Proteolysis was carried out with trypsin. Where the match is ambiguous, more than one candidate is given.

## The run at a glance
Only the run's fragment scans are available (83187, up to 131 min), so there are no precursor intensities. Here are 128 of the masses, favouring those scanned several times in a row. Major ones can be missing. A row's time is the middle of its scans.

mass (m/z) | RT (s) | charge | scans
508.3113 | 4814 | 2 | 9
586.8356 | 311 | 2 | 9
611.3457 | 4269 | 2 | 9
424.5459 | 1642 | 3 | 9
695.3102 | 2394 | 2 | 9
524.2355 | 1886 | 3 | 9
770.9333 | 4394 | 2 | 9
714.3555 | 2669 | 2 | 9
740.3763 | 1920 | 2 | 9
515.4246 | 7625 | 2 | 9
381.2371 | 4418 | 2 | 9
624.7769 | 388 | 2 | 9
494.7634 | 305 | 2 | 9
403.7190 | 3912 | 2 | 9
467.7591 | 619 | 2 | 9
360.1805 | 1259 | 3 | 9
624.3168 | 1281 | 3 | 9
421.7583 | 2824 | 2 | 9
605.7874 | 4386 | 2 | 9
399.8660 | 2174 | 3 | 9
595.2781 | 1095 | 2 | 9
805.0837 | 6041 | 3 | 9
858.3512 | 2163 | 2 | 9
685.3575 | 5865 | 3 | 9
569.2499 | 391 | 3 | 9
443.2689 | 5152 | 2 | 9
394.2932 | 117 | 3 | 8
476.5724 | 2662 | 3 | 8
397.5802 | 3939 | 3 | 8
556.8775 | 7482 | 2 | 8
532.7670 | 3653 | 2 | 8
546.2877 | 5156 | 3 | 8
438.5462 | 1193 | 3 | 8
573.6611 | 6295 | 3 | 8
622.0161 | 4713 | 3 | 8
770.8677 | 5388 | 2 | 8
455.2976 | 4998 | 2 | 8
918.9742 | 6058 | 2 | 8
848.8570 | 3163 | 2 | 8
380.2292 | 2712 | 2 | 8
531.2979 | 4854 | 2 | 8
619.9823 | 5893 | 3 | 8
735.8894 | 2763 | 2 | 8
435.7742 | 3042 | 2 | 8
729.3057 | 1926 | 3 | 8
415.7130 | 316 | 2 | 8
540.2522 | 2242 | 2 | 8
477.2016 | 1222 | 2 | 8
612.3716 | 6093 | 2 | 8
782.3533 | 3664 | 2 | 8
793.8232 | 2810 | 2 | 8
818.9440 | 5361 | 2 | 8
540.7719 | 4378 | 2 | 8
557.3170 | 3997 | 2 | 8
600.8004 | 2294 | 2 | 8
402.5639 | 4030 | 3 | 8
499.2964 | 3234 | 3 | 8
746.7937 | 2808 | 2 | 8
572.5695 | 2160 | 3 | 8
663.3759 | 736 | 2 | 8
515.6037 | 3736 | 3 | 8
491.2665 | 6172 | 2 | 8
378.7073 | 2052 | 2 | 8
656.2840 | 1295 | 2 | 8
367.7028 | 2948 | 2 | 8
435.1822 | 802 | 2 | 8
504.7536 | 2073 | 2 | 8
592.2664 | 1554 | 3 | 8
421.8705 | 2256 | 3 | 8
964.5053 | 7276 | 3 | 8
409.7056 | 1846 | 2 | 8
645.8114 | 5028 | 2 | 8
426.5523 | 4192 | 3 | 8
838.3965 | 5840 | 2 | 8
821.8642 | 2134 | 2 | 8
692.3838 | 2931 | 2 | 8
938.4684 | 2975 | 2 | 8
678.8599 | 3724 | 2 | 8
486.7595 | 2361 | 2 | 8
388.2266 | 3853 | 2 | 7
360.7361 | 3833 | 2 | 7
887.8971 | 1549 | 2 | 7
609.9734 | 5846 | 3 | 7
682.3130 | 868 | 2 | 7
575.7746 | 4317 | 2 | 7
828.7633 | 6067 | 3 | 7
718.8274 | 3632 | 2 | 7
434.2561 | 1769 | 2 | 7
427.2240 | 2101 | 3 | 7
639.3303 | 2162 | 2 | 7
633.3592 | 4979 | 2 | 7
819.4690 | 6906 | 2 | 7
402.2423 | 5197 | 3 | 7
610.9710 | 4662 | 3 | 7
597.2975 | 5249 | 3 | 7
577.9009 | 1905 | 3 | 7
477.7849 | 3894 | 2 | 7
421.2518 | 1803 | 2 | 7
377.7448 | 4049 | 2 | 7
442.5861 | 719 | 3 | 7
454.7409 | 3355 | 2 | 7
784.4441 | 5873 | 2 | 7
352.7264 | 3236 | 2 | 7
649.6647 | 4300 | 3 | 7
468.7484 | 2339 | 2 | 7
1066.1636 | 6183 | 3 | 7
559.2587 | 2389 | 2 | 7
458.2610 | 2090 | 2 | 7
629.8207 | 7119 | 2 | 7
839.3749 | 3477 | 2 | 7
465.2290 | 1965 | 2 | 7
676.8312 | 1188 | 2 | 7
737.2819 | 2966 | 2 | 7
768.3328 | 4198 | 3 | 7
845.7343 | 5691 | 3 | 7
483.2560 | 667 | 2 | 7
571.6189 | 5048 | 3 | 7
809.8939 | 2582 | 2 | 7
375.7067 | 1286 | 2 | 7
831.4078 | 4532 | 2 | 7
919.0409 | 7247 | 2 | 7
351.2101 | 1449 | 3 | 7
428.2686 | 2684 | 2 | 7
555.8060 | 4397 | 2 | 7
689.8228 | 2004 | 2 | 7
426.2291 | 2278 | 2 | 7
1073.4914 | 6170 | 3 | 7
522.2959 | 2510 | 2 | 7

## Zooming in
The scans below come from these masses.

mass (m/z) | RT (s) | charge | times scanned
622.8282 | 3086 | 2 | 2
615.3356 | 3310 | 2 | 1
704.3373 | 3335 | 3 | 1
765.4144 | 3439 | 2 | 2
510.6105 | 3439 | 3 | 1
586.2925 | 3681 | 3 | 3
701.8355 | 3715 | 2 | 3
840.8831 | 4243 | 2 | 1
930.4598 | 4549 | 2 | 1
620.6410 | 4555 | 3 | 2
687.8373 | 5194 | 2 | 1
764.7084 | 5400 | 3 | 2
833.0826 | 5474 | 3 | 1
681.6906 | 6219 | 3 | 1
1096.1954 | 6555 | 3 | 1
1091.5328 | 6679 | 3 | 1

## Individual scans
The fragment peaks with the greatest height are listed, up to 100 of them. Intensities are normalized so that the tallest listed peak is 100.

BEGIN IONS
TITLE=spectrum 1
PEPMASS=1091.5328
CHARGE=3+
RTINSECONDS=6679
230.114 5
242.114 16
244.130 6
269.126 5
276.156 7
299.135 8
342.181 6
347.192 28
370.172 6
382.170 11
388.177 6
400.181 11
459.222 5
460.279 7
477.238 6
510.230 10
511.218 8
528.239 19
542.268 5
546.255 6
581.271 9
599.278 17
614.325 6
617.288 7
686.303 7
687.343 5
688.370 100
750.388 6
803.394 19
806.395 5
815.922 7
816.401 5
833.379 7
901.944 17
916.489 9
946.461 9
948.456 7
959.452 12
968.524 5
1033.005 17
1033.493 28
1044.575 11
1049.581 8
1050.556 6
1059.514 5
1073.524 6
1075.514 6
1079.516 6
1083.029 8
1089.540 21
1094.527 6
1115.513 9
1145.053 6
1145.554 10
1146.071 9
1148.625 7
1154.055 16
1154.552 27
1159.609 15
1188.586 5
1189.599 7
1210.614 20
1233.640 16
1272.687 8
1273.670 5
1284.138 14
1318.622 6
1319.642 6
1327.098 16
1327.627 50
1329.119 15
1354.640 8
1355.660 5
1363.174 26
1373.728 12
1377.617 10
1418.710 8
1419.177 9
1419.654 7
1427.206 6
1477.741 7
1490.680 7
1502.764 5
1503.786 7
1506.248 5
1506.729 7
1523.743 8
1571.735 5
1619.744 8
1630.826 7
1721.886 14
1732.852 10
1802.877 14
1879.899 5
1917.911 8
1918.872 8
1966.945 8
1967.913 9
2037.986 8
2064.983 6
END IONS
Interpretation: GTTGTQASFLELFDGDQETIDKIDPMIAEK with an M+2 precursor
Probability: 0.99
Identified fragments:
* 230.11 = internal TQ
* 242.11 = b3-H2O
* 244.13 = internal DK
* 276.16 = y2
* 299.14 = b4-H2O
* 347.19 = y3
* 400.18 = b5-H2O
* 460.28 = y4
* 477.24 = internal SFLE
* 528.24 = b6-H2O
* 542.27 = internal PMIAE
* 546.26 = b6
* 599.28 = b7-H2O
* 617.29 = b7
* 686.30 = b8-H2O
* 688.37 = y6
* 803.39 = y7
* 815.92 = y14 2+
* 833.38 = b9-H2O
* 901.94 = y16 2+
* 916.49 = y8
* 946.46 = b10-H2O
* 959.45 = y17 2+
* 1033.01 = y18 2+
* 1044.58 = y9
* 1075.51 = b11-H2O
* 1089.54 = y19 2+
* 1145.05 = y20-H2O 2+
* 1145.55 = y20-NH3 2+
* 1154.06 = y20 2+
* 1154.55 = y20 2+ M+1
* 1159.61 = y10
* 1188.59 = b12-H2O
* 1189.60 = b12-H2O M+1
* 1210.61 = y21 2+
* 1272.69 = y11
* 1284.14 = y22 2+
* 1318.62 = y23-H2O 2+
* 1327.63 = y23 2+
* 1354.64 = y24-NH3 2+
* 1363.17 = y24 2+
* 1373.73 = y12
* 1418.71 = y25-NH3 2+
* 1427.21 = y25 2+
* 1477.74 = y26 2+
* 1502.76 = y13
* 1506.25 = y27 2+
* 1630.83 = y14
* 1802.88 = y16
* 1917.91 = y17
* 2064.98 = y18

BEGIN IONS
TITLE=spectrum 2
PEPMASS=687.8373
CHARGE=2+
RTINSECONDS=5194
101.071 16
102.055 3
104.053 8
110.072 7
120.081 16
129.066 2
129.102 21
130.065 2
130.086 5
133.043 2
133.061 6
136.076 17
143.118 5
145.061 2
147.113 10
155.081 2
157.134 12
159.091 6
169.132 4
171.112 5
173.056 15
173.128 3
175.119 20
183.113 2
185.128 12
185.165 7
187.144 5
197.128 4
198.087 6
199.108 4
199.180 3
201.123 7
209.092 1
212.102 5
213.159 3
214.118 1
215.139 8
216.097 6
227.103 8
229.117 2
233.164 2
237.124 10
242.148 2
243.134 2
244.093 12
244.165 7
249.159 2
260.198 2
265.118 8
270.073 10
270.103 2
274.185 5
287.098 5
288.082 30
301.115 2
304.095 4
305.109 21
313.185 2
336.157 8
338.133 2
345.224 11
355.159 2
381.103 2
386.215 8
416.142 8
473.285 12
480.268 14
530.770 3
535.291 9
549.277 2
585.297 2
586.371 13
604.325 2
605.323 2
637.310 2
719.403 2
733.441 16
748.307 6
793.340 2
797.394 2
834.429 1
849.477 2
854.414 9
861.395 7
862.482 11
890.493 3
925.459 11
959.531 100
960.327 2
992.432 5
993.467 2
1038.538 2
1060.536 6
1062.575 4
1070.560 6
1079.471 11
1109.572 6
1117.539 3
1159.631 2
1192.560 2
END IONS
Interpretation: DGDQPEFLQAVR
Probability: 0.99
Identified fragments:
* 101.07 = imm. Q
* 102.06 = imm. E
* 120.08 = imm. F
* 143.12 = internal AV-CO
* 145.06 = a2
* 171.11 = internal AV
* 173.06 = b2
* 175.12 = y1
* 199.11 = internal PE-CO
* 209.09 = internal PE-H2O
* 216.10 = internal DQ-CO
* 227.10 = internal PE
* 242.15 = internal LQ
* 244.09 = internal DQ
* 270.07 = b3-H2O
* 274.19 = y2
* 288.08 = b3
* 301.12 = internal GDQ
* 313.19 = internal LQA
* 345.22 = y3
* 355.16 = internal QPE
* 416.14 = b4
* 473.29 = y4
* 480.27 = y8 2+
* 535.29 = y9-H2O 2+
* 586.37 = y5
* 733.44 = y6
* 862.48 = y7
* 959.53 = y8
* 1070.56 = y9-NH3

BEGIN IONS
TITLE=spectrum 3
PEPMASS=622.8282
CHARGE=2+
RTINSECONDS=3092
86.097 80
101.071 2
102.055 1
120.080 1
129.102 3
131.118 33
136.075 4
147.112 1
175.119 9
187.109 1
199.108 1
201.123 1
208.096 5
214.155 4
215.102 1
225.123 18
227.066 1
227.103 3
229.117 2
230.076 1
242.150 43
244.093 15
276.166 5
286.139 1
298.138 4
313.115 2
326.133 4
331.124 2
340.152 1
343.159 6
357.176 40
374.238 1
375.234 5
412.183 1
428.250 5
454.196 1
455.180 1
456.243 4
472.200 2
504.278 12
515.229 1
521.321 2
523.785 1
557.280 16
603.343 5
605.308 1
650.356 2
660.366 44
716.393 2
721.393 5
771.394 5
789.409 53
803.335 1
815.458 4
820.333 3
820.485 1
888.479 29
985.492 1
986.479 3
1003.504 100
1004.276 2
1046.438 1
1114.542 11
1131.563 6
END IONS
Interpretation: IQN[Deamidated]VEGVEVTR
Probability: 0.99
Identified fragments:
* 86.10 = imm. L/I
* 101.07 = imm. Q
* 102.06 = imm. E
* 175.12 = y1
* 187.11 = internal N[Deamidated]V-CO
* 201.12 = internal VT
* 214.16 = a2
* 215.10 = internal N[Deamidated]V
* 225.12 = b2-NH3
* 229.12 = internal VE
* 242.15 = b2
* 244.09 = internal QN[Deamidated]
* 276.17 = y2
* 286.14 = internal VEG
* 340.15 = b3-NH3
* 343.16 = internal QN[Deamidated]V
* 357.18 = b3
* 375.23 = y3
* 428.25 = a4
* 456.24 = b4
* 472.20 = internal QN[Deamidated]VE
* 504.28 = y4
* 557.28 = y10-H2O 2+
* 603.34 = y5
* 660.37 = y6
* 771.39 = y7-H2O
* 789.41 = y7
* 888.48 = y8
* 985.49 = y9-H2O
* 986.48 = y9-NH3
* 1003.50 = y9
* 1114.54 = y10-NH3
* 1131.56 = y10

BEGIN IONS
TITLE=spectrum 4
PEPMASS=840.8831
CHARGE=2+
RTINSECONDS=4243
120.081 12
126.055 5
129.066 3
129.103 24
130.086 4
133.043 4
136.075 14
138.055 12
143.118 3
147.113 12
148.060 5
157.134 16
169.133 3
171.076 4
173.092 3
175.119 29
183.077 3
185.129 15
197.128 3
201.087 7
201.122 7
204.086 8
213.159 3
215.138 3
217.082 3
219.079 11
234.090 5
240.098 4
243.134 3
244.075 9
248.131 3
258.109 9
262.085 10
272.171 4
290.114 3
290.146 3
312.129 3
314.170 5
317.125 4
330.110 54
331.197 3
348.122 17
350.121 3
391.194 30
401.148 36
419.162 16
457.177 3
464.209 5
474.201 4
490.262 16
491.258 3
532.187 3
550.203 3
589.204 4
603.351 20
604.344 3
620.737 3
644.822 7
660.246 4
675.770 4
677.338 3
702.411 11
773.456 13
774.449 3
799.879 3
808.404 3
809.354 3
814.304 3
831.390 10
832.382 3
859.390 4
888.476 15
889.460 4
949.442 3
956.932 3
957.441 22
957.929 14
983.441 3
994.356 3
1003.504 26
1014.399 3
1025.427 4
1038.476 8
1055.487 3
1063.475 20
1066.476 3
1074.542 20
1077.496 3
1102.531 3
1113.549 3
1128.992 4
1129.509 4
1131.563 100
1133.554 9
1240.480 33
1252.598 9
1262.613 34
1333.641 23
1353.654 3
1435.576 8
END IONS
Interpretation: EAM[Oxidation]AMGADDAVLVTDR
Probability: 0.99
Identified fragments:
* 129.07 = internal GA
* 173.09 = a2
* 175.12 = y1
* 183.08 = b2-H2O
* 201.09 = b2
* 201.12 = internal VT
* 213.16 = internal VL
* 217.08 = internal TD
* 219.08 = internal AM[Oxidation]
* 290.11 = internal AM[Oxidation]A
* 290.15 = y2
* 330.11 = b3-H2O
* 348.12 = b3
* 350.12 = internal M[Oxidation]AM
* 391.19 = y3
* 401.15 = b4-H2O
* 419.16 = b4
* 490.26 = y4
* 532.19 = b5-H2O
* 550.20 = b5
* 603.35 = y5
* 660.25 = b7-H2O
* 702.41 = y6
* 773.46 = y7
* 888.48 = y8
* 1003.50 = y9
* 1074.54 = y10
* 1113.55 = y11-H2O
* 1131.56 = y11
* 1262.61 = y12
* 1333.64 = y13

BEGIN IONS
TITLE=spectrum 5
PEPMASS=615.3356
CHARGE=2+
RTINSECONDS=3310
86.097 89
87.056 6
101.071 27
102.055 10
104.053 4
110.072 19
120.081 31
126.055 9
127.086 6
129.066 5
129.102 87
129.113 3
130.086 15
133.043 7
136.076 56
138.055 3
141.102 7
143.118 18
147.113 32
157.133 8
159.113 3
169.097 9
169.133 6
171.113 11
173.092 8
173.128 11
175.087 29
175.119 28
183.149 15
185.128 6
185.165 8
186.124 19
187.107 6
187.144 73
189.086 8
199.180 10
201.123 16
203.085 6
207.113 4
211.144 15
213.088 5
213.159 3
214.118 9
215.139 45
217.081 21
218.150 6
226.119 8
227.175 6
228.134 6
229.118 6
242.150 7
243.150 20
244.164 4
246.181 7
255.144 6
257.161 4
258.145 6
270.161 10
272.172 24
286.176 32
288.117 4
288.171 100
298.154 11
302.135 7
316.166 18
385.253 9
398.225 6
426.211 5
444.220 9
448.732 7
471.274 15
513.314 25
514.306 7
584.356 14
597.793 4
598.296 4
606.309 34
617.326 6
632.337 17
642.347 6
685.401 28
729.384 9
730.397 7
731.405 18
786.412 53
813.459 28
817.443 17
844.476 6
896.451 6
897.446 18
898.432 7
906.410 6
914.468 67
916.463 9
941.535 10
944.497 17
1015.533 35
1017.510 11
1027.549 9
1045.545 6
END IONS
Interpretation: TIAMQTAPQIR
Probability: 0.99
Identified fragments:
* 86.10 = imm. L/I
* 101.07 = imm. Q
* 104.05 = imm. M
* 129.11 = imm. R
* 175.12 = y1
* 187.14 = a2
* 215.14 = b2
* 286.18 = b3
* 398.23 = y7-H2O 2+
* 513.31 = y4
* 584.36 = y5
* 685.40 = y6
* 813.46 = y7
* 944.50 = y8
* 1015.53 = y9

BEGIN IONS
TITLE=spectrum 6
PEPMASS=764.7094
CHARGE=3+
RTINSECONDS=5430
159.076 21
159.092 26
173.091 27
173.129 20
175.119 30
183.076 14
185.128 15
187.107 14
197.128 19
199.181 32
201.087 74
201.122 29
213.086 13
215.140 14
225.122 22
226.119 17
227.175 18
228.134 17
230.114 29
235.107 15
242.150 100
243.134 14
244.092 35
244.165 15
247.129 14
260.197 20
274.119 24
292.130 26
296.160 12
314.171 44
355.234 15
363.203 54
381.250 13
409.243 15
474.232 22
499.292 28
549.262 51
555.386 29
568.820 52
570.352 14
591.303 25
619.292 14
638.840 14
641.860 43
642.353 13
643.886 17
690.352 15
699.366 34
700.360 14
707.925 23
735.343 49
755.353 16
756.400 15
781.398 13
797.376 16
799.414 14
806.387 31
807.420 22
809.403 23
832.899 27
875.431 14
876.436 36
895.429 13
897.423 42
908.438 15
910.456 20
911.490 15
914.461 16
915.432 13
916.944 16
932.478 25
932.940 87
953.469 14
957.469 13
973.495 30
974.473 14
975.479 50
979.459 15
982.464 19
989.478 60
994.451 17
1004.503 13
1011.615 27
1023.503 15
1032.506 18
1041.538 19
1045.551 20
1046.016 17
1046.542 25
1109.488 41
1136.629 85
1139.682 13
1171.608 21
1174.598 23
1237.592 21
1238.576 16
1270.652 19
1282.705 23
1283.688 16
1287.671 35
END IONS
Interpretation: EAIIAEANELKDSTAWGETSR with an M+1 precursor
Probability: 0.99
Identified fragments:
* 159.09 = imm. W
* 173.09 = a2
* 175.12 = y1
* 183.08 = b2-H2O
* 201.09 = b2
* 296.16 = b3-H2O
* 314.17 = b3
* 363.20 = y3
* 409.24 = b4-H2O
* 474.23 = y4-H2O
* 549.26 = y5
* 619.29 = y11 2+
* 735.34 = y6
* 797.38 = y14 2+
* 806.39 = y7
* 832.90 = y15 2+
* 897.42 = y16 2+
* 932.94 = y17 2+
* 989.48 = y18 2+
* 994.45 = y9
* 1046.02 = y19 2+
* 1109.49 = y10
* 1237.59 = y11

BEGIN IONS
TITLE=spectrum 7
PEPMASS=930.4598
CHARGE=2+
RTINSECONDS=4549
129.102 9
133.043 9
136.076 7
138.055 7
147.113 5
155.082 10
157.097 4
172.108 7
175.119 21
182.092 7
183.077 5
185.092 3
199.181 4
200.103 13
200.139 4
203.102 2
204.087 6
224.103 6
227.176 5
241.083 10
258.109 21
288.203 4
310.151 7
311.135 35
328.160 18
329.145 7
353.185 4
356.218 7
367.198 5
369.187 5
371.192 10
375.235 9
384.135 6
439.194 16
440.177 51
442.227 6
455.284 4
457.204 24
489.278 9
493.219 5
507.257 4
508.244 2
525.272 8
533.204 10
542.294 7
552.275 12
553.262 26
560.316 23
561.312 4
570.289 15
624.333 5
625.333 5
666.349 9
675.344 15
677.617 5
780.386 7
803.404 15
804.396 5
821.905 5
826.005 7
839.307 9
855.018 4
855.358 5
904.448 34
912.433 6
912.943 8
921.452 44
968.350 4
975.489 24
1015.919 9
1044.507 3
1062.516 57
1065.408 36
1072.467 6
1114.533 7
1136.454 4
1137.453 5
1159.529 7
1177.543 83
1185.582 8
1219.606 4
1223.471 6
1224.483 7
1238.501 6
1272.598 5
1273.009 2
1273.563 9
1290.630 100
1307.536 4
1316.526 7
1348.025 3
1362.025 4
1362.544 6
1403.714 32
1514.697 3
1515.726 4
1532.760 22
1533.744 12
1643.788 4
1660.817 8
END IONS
Interpretation: QAQEILDSATQDANSIR
Probability: 0.99
Identified fragments:
* 172.11 = a2
* 175.12 = y1
* 182.09 = b2-H2O
* 183.08 = b2-NH3
* 199.18 = internal IL-CO
* 200.10 = b2
* 227.18 = internal IL
* 258.11 = internal QE
* 288.20 = y2
* 310.15 = b3-H2O
* 311.14 = b3-NH3
* 328.16 = b3
* 329.15 = internal AQE
* 353.19 = internal QEI-H2O
* 356.22 = internal EIL
* 371.19 = internal QEI
* 375.24 = y3
* 439.19 = b4-H2O
* 440.18 = b4-NH3
* 442.23 = internal AQEI
* 457.20 = b4
* 489.28 = y4
* 542.29 = a5
* 552.28 = b5-H2O
* 553.26 = b5-NH3
* 560.32 = y5
* 570.29 = b5
* 666.35 = b6-NH3
* 675.34 = y6
* 780.39 = b7-H2O
* 803.40 = y7
* 821.91 = y15-H2O 2+
* 904.45 = y8
* 921.45 = precursor-H2O 2+
* 975.49 = y9
* 1044.51 = y10-H2O
* 1062.52 = y10
* 1159.53 = y11-H2O
* 1177.54 = y11
* 1185.58 = b11
* 1290.63 = y12
* 1403.71 = y13
* 1515.73 = y14-NH3
* 1532.76 = y14
* 1643.79 = y15-NH3
* 1660.82 = y15

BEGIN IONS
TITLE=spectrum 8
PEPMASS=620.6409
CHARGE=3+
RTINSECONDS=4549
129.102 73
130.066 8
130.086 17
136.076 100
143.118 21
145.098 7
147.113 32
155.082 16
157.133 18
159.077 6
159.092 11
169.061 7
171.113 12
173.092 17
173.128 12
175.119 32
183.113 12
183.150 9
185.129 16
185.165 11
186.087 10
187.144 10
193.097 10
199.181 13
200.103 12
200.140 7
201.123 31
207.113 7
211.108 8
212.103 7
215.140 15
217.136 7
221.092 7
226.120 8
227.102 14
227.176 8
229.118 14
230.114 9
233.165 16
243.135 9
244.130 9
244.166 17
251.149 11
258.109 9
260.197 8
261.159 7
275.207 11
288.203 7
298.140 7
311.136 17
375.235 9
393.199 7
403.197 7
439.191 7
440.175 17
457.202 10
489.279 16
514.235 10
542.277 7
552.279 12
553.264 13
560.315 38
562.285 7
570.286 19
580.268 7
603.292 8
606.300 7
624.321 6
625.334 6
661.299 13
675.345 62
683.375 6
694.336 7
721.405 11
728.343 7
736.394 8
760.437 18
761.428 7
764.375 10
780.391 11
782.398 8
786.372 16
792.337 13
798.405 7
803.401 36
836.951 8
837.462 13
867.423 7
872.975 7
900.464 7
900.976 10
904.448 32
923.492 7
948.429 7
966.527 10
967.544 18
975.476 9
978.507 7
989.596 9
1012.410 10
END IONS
The same neutral mass as scan 7, in a different charge state and at about the same time. Shared peaks include that scan's y2, y3, y4, y5, y6, y7, y8 and y9.
Interpretation: QAQEILDSATQDANSIR
Probability: 0.99
Identified fragments:
* 175.12 = y1
* 200.10 = b2
* 288.20 = y2
* 311.14 = b3-NH3
* 375.24 = y3
* 393.20 = y7-H2O 2+
* 439.19 = b4-H2O
* 440.18 = b4-NH3
* 457.20 = b4
* 489.28 = y4
* 552.28 = b5-H2O
* 553.26 = b5-NH3
* 560.32 = y5
* 570.29 = b5
* 580.27 = y11-H2O 2+
* 675.35 = y6
* 683.38 = b6
* 780.39 = b7-H2O
* 786.37 = y7-NH3
* 798.41 = b7
* 803.40 = y7
* 867.42 = b8-H2O
* 904.45 = y8
* 975.48 = y9

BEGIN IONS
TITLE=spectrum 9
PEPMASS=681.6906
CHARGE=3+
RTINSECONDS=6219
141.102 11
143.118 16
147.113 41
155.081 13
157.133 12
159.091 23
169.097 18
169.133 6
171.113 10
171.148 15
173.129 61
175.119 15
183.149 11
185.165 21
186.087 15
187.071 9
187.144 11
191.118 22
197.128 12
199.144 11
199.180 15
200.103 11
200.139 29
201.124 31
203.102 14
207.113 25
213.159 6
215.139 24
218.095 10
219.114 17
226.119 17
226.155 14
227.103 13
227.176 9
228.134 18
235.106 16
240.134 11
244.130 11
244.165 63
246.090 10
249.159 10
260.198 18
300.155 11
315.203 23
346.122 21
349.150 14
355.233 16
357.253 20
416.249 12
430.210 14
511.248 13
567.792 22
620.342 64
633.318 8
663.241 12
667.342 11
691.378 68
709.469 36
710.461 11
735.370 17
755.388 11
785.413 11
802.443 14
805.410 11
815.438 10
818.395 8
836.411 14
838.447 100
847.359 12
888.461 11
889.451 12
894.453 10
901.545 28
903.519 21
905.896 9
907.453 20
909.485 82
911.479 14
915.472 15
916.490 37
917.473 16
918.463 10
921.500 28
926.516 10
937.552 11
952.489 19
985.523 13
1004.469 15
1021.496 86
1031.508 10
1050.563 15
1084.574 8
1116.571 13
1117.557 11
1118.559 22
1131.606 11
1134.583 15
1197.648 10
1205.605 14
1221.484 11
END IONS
Interpretation: DKLSQYTANIAFAGFTAPK
Probability: 0.99
Identified fragments:
* 147.11 = y1
* 226.12 = b2-H2O
* 226.16 = y2-H2O
* 227.10 = b2-NH3
* 244.13 = b2
* 244.17 = y2
* 315.20 = y3
* 416.25 = y4
* 511.25 = b9 2+
* 567.79 = b10 2+
* 620.34 = y6
* 691.38 = y7
* 735.37 = b6
* 805.41 = b15-H2O 2+
* 818.40 = b7-H2O
* 836.41 = b7
* 838.45 = y8
* 889.45 = b8-H2O
* 907.45 = b8
* 909.49 = y9
* 1004.47 = b9-NH3
* 1021.50 = b9
* 1116.57 = b10-H2O
* 1117.56 = b10-NH3
* 1134.58 = b10
* 1205.61 = b11

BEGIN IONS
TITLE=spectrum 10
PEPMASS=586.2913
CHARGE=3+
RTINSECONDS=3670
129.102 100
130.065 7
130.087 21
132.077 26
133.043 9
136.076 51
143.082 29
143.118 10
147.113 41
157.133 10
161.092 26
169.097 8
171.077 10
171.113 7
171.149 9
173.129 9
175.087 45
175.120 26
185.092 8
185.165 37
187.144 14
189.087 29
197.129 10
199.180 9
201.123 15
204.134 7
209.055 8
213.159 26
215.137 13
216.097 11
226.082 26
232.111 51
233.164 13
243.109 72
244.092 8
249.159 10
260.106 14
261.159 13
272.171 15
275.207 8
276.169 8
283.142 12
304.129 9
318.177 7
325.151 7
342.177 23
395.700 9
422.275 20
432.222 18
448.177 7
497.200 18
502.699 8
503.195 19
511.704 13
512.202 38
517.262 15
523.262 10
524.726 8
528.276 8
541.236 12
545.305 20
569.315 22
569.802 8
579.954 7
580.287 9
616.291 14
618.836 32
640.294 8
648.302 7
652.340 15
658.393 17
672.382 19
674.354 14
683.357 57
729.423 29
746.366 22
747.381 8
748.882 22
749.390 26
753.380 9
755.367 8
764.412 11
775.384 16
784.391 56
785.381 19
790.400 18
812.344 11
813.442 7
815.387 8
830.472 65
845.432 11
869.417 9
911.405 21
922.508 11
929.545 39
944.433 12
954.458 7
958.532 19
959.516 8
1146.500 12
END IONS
Interpretation: C[Carbamidomethyl]VMEVSQHLGNNIVR with an M+1 precursor
Probability: 0.60
Runners-up: anything else - 0.40
Identified fragments:
* 133.04 = a1
* 175.12 = y1
* 232.11 = a2
* 260.11 = b2
* 569.32 = y10 2+
* 579.95 = precursor-H2O 3+
* 580.29 = precursor-NH3 3+
* 618.84 = y11 2+
* 672.38 = y6
* 674.35 = y12-H2O 2+
* 683.36 = y12 2+
* 748.88 = y13 2+
* 749.39 = y13 2+ M+1
* 922.51 = y8

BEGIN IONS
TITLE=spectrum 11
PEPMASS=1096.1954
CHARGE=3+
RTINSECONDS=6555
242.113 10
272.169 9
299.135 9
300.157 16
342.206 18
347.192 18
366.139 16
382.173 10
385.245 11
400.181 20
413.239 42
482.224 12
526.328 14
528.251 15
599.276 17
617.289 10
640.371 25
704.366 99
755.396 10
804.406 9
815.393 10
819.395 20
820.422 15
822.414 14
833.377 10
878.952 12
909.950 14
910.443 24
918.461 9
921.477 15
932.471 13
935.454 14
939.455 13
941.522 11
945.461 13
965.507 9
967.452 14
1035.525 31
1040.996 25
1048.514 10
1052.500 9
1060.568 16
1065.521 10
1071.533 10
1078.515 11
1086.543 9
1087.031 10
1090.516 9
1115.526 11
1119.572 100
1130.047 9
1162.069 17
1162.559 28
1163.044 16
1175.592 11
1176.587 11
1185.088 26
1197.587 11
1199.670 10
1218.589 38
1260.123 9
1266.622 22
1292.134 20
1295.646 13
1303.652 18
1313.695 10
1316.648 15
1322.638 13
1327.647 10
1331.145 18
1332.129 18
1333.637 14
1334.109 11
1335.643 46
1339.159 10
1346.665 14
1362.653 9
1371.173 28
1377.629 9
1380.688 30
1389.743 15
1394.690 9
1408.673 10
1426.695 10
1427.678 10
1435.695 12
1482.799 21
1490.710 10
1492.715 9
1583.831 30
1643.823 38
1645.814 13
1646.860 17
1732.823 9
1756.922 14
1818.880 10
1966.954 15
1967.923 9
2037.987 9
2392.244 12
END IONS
Interpretation: GTTGTQASFLELFDGDQETIDKIDPM[Oxidation]IAEK
Probability: 0.99
Identified fragments:
* 242.11 = b3-H2O
* 299.14 = b4-H2O
* 347.19 = y3
* 400.18 = b5-H2O
* 528.25 = b6-H2O
* 599.28 = b7-H2O
* 617.29 = b7
* 640.37 = y6-CH4SO
* 704.37 = y6
* 755.40 = y7-CH4SO
* 815.39 = y14-NH3 2+
* 819.40 = y7
* 833.38 = b9-H2O
* 909.95 = y16 2+
* 932.47 = y8
* 935.45 = y17-CH4SO 2+
* 967.45 = y17 2+
* 1041.00 = y18 2+
* 1060.57 = y9
* 1090.52 = precursor-NH3 3+
* 1162.07 = y20 2+
* 1175.59 = y10
* 1176.59 = y10 M+1
* 1218.59 = y21 2+
* 1292.13 = b24 2+
* 1303.65 = y23-CH4SO 2+
* 1332.13 = b25-NH3 2+
* 1335.64 = y23 2+
* 1339.16 = y24-CH4SO 2+
* 1362.65 = y24-NH3 2+
* 1371.17 = y24 2+
* 1389.74 = y12
* 1426.70 = y25-NH3 2+
* 1646.86 = y14
* 1818.88 = y16

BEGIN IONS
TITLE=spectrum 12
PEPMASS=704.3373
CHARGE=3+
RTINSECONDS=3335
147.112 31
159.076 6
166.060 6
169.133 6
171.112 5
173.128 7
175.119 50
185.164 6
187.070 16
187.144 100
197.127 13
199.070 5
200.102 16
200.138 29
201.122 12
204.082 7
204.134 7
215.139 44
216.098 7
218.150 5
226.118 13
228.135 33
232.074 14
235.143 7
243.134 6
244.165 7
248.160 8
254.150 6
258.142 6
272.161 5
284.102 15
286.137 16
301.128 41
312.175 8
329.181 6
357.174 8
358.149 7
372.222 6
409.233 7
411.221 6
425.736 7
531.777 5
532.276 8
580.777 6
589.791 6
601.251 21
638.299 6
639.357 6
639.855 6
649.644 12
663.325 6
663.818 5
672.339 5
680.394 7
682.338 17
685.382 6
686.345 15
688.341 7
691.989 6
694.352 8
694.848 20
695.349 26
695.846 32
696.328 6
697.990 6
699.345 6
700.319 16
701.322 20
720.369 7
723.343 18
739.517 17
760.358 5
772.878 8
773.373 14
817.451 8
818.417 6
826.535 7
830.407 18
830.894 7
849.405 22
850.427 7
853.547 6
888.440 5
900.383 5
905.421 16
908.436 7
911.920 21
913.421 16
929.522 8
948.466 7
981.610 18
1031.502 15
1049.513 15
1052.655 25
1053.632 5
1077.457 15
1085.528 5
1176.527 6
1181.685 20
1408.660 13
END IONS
Interpretation: YHGLTEPDESYHGVIYTK with an M+2 precursor
Probability: 0.99
Identified fragments:
* 147.11 = y1
* 248.16 = y2
* 301.13 = b2
* 358.15 = b3
* 409.23 = y7 2+
* 411.22 = y3
* 589.79 = y10-H2O 2+
* 680.39 = y6
* 696.33 = y12-NH3 2+
* 697.99 = precursor-NH3 3+
* 701.32 = b6
* 760.36 = y13-H2O 2+
* 817.45 = y7
* 1408.66 = y12

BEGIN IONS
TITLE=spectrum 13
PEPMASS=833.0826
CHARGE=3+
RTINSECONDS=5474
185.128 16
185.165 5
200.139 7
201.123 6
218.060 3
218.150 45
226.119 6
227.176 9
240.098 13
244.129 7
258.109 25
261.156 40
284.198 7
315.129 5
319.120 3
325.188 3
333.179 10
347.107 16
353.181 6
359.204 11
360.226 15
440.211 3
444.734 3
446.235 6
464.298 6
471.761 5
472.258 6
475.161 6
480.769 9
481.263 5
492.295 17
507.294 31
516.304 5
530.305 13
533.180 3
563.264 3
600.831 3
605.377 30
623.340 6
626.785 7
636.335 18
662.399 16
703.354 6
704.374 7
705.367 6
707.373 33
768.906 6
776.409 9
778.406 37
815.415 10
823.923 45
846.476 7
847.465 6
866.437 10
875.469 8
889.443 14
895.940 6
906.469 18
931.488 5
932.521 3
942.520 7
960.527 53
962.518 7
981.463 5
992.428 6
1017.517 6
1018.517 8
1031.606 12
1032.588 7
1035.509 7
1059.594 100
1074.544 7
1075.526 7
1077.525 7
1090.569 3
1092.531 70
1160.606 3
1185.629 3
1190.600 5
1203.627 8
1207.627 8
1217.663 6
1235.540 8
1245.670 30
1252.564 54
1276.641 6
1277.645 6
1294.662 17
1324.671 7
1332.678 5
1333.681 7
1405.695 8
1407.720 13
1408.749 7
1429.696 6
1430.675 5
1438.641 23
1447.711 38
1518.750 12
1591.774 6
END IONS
Interpretation: AIVAHIGPSNVWC[Carbamidomethyl]GEQAAEFVNK
Probability: 0.99
Identified fragments:
* 185.13 = b2
* 218.06 = internal C[Carbamidomethyl]G
* 240.10 = internal EQ-H2O
* 244.13 = y2-NH3
* 258.11 = internal EQ
* 261.16 = y2
* 284.20 = b3
* 315.13 = internal GEQ
* 360.23 = y3
* 444.73 = y8-H2O 2+
* 464.30 = a5
* 471.76 = b10-H2O 2+
* 472.26 = b10-NH3 2+
* 475.16 = internal C[Carbamidomethyl]GEQ
* 480.77 = b10 2+
* 492.30 = b5
* 507.29 = y4
* 530.31 = b11 2+
* 533.18 = internal WC[Carbamidomethyl]GE
* 605.38 = b6
* 623.34 = b12 2+
* 626.79 = y11 2+
* 636.34 = y5
* 662.40 = b7
* 703.35 = b13 2+
* 707.37 = y6
* 778.41 = y7
* 846.48 = b9
* 889.44 = y8-NH3
* 895.94 = b17 2+
* 906.47 = y8
* 942.52 = b10-H2O
* 960.53 = b10
* 1031.61 = a11
* 1035.51 = y9
* 1059.59 = b11
* 1092.53 = y10
* 1235.54 = y11-NH3
* 1245.67 = b12
* 1252.56 = y11
* 1405.70 = b13
* 1438.64 = y12
* 1591.77 = b15

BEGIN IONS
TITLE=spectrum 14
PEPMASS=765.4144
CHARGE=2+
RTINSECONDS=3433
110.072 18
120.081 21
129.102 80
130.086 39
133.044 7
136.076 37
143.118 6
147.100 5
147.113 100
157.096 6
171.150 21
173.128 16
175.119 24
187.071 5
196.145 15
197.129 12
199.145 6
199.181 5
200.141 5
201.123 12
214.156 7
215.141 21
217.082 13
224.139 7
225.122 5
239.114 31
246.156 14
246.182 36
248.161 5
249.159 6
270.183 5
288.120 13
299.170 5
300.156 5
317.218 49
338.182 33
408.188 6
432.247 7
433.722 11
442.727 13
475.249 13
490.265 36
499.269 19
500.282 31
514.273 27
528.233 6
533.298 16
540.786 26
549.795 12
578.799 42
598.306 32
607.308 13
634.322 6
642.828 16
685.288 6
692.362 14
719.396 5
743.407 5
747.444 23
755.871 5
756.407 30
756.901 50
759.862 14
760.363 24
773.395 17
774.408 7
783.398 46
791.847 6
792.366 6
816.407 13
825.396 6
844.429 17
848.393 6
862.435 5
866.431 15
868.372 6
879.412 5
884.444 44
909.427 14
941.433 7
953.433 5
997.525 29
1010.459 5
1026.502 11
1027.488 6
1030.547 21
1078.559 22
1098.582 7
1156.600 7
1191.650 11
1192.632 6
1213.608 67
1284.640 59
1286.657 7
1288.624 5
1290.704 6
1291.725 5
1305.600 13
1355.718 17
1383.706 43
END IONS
Interpretation: RLTEPADTITDAVK
Probability: 0.99
Identified fragments:
* 129.10 = y1-H2O
* 130.09 = y1-NH3
* 147.11 = y1
* 187.07 = internal AD
* 197.13 = internal LT-H2O
* 215.14 = internal LT
* 217.08 = internal DT
* 246.18 = y2
* 288.12 = internal ADT
* 317.22 = y3
* 432.25 = y4
* 433.72 = b8-H2O 2+
* 442.73 = b8 2+
* 490.27 = b9-H2O 2+
* 499.27 = b9 2+
* 500.28 = b4
* 533.30 = y5
* 540.79 = b10-H2O 2+
* 549.80 = b10 2+
* 598.31 = b11-H2O 2+
* 607.31 = b11 2+
* 634.32 = b12-NH3 2+
* 642.83 = b12 2+
* 692.36 = b13 2+
* 756.41 = precursor-H2O 2+
* 756.90 = precursor-NH3 2+
* 783.40 = b7
* 844.43 = y8-H2O
* 866.43 = b8-H2O
* 884.44 = b8
* 997.53 = b9
* 1030.55 = y10
* 1098.58 = b10
* 1213.61 = b11
* 1284.64 = b12
* 1355.72 = y13-H2O
* 1383.71 = b13

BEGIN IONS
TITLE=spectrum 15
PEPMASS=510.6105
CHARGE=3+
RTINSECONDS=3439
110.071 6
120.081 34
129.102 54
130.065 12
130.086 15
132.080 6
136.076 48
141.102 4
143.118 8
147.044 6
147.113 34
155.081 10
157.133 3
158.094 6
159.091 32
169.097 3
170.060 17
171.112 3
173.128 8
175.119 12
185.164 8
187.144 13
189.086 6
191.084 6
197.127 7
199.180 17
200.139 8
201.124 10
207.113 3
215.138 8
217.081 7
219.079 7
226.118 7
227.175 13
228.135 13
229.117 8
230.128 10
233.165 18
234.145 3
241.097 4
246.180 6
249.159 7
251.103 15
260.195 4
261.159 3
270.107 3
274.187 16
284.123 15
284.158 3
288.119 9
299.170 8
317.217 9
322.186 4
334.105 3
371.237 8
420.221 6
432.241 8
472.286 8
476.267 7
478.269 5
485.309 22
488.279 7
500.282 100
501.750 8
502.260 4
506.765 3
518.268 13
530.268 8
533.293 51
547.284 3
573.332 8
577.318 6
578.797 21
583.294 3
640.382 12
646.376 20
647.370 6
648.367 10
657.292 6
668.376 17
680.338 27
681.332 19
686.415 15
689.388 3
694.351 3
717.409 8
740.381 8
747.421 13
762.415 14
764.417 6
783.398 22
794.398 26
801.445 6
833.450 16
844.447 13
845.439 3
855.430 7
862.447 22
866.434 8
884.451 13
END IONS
The same neutral mass as scan 14, at another charge and at about the same time. The peaks in common include that scan's b4, b7, b8, y1, y2, y3, y4 and y5.
Interpretation: RLTEPADTITDAVK
Probability: 0.99
Identified fragments:
* 129.10 = y1-H2O
* 130.09 = y1-NH3
* 147.11 = y1
* 246.18 = y2
* 270.11 = internal ADT-H2O
* 284.12 = internal PAD
* 288.12 = internal ADT
* 299.17 = b5 2+
* 317.22 = y3
* 371.24 = b3
* 432.24 = y4
* 472.29 = a4
* 500.28 = b4
* 506.77 = y10-H2O 2+
* 533.29 = y5
* 646.38 = y6
* 668.38 = b6
* 747.42 = y7
* 783.40 = b7
* 844.45 = y8-H2O
* 862.45 = y8
* 866.43 = b8-H2O
* 884.45 = b8

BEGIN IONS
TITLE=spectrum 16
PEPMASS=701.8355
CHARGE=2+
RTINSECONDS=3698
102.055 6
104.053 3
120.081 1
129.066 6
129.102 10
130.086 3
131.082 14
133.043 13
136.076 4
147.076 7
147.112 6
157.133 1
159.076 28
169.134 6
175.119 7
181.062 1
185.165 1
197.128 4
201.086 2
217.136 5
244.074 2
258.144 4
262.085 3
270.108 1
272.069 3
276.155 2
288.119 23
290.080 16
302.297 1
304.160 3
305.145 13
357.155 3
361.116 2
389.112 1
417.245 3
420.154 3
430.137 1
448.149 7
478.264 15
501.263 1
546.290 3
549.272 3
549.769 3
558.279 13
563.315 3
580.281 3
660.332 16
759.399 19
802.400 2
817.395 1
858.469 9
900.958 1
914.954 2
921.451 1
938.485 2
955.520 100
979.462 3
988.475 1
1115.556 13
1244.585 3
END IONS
Interpretation: SAEC[Carbamidomethyl]PVVNELER
Probability: 0.99
Identified fragments:
* 102.06 = imm. E
* 131.08 = a2
* 133.04 = imm. C(cam)
* 159.08 = b2
* 169.13 = internal PV-CO
* 175.12 = y1
* 197.13 = internal PV
* 201.09 = internal AE
* 262.09 = internal EC[Carbamidomethyl]-CO
* 270.11 = b3-H2O
* 272.07 = internal EC[Carbamidomethyl]-H2O
* 288.12 = b3
* 290.08 = internal EC[Carbamidomethyl]
* 304.16 = y2
* 361.12 = internal AEC[Carbamidomethyl]
* 417.25 = y3
* 420.15 = a4
* 430.14 = b4-H2O
* 448.15 = b4
* 478.26 = y8 2+
* 546.29 = y4
* 549.27 = y9-H2O 2+
* 549.77 = y9-NH3 2+
* 558.28 = y9 2+
* 660.33 = y5
* 759.40 = y6
* 858.47 = y7
* 938.49 = y8-NH3
* 955.52 = y8
* 1115.56 = y9
* 1244.59 = y10

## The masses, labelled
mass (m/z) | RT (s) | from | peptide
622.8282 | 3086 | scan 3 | IQN[Deamidated]VEGVEVTR
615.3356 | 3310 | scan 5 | TIAMQTAPQIR
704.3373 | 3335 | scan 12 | YHGLTEPDESYHGVIYTK with an M+2 precursor
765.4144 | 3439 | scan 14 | RLTEPADTITDAVK
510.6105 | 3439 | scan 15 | RLTEPADTITDAVK
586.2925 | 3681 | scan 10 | C[Carbamidomethyl]VMEVSQHLGNNIVR with an M+1 precursor (uncertain)
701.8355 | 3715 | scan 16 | SAEC[Carbamidomethyl]PVVNELER
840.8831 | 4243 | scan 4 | EAM[Oxidation]AMGADDAVLVTDR
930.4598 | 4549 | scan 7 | QAQEILDSATQDANSIR
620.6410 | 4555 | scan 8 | QAQEILDSATQDANSIR
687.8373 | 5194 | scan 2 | DGDQPEFLQAVR
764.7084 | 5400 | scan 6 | EAIIAEANELKDSTAWGETSR with an M+1 precursor
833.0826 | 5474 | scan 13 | AIVAHIGPSNVWC[Carbamidomethyl]GEQAAEFVNK
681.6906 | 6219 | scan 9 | DKLSQYTANIAFAGFTAPK
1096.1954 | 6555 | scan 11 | GTTGTQASFLELFDGDQETIDKIDPM[Oxidation]IAEK
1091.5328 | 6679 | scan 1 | GTTGTQASFLELFDGDQETIDKIDPMIAEK with an M+2 precursor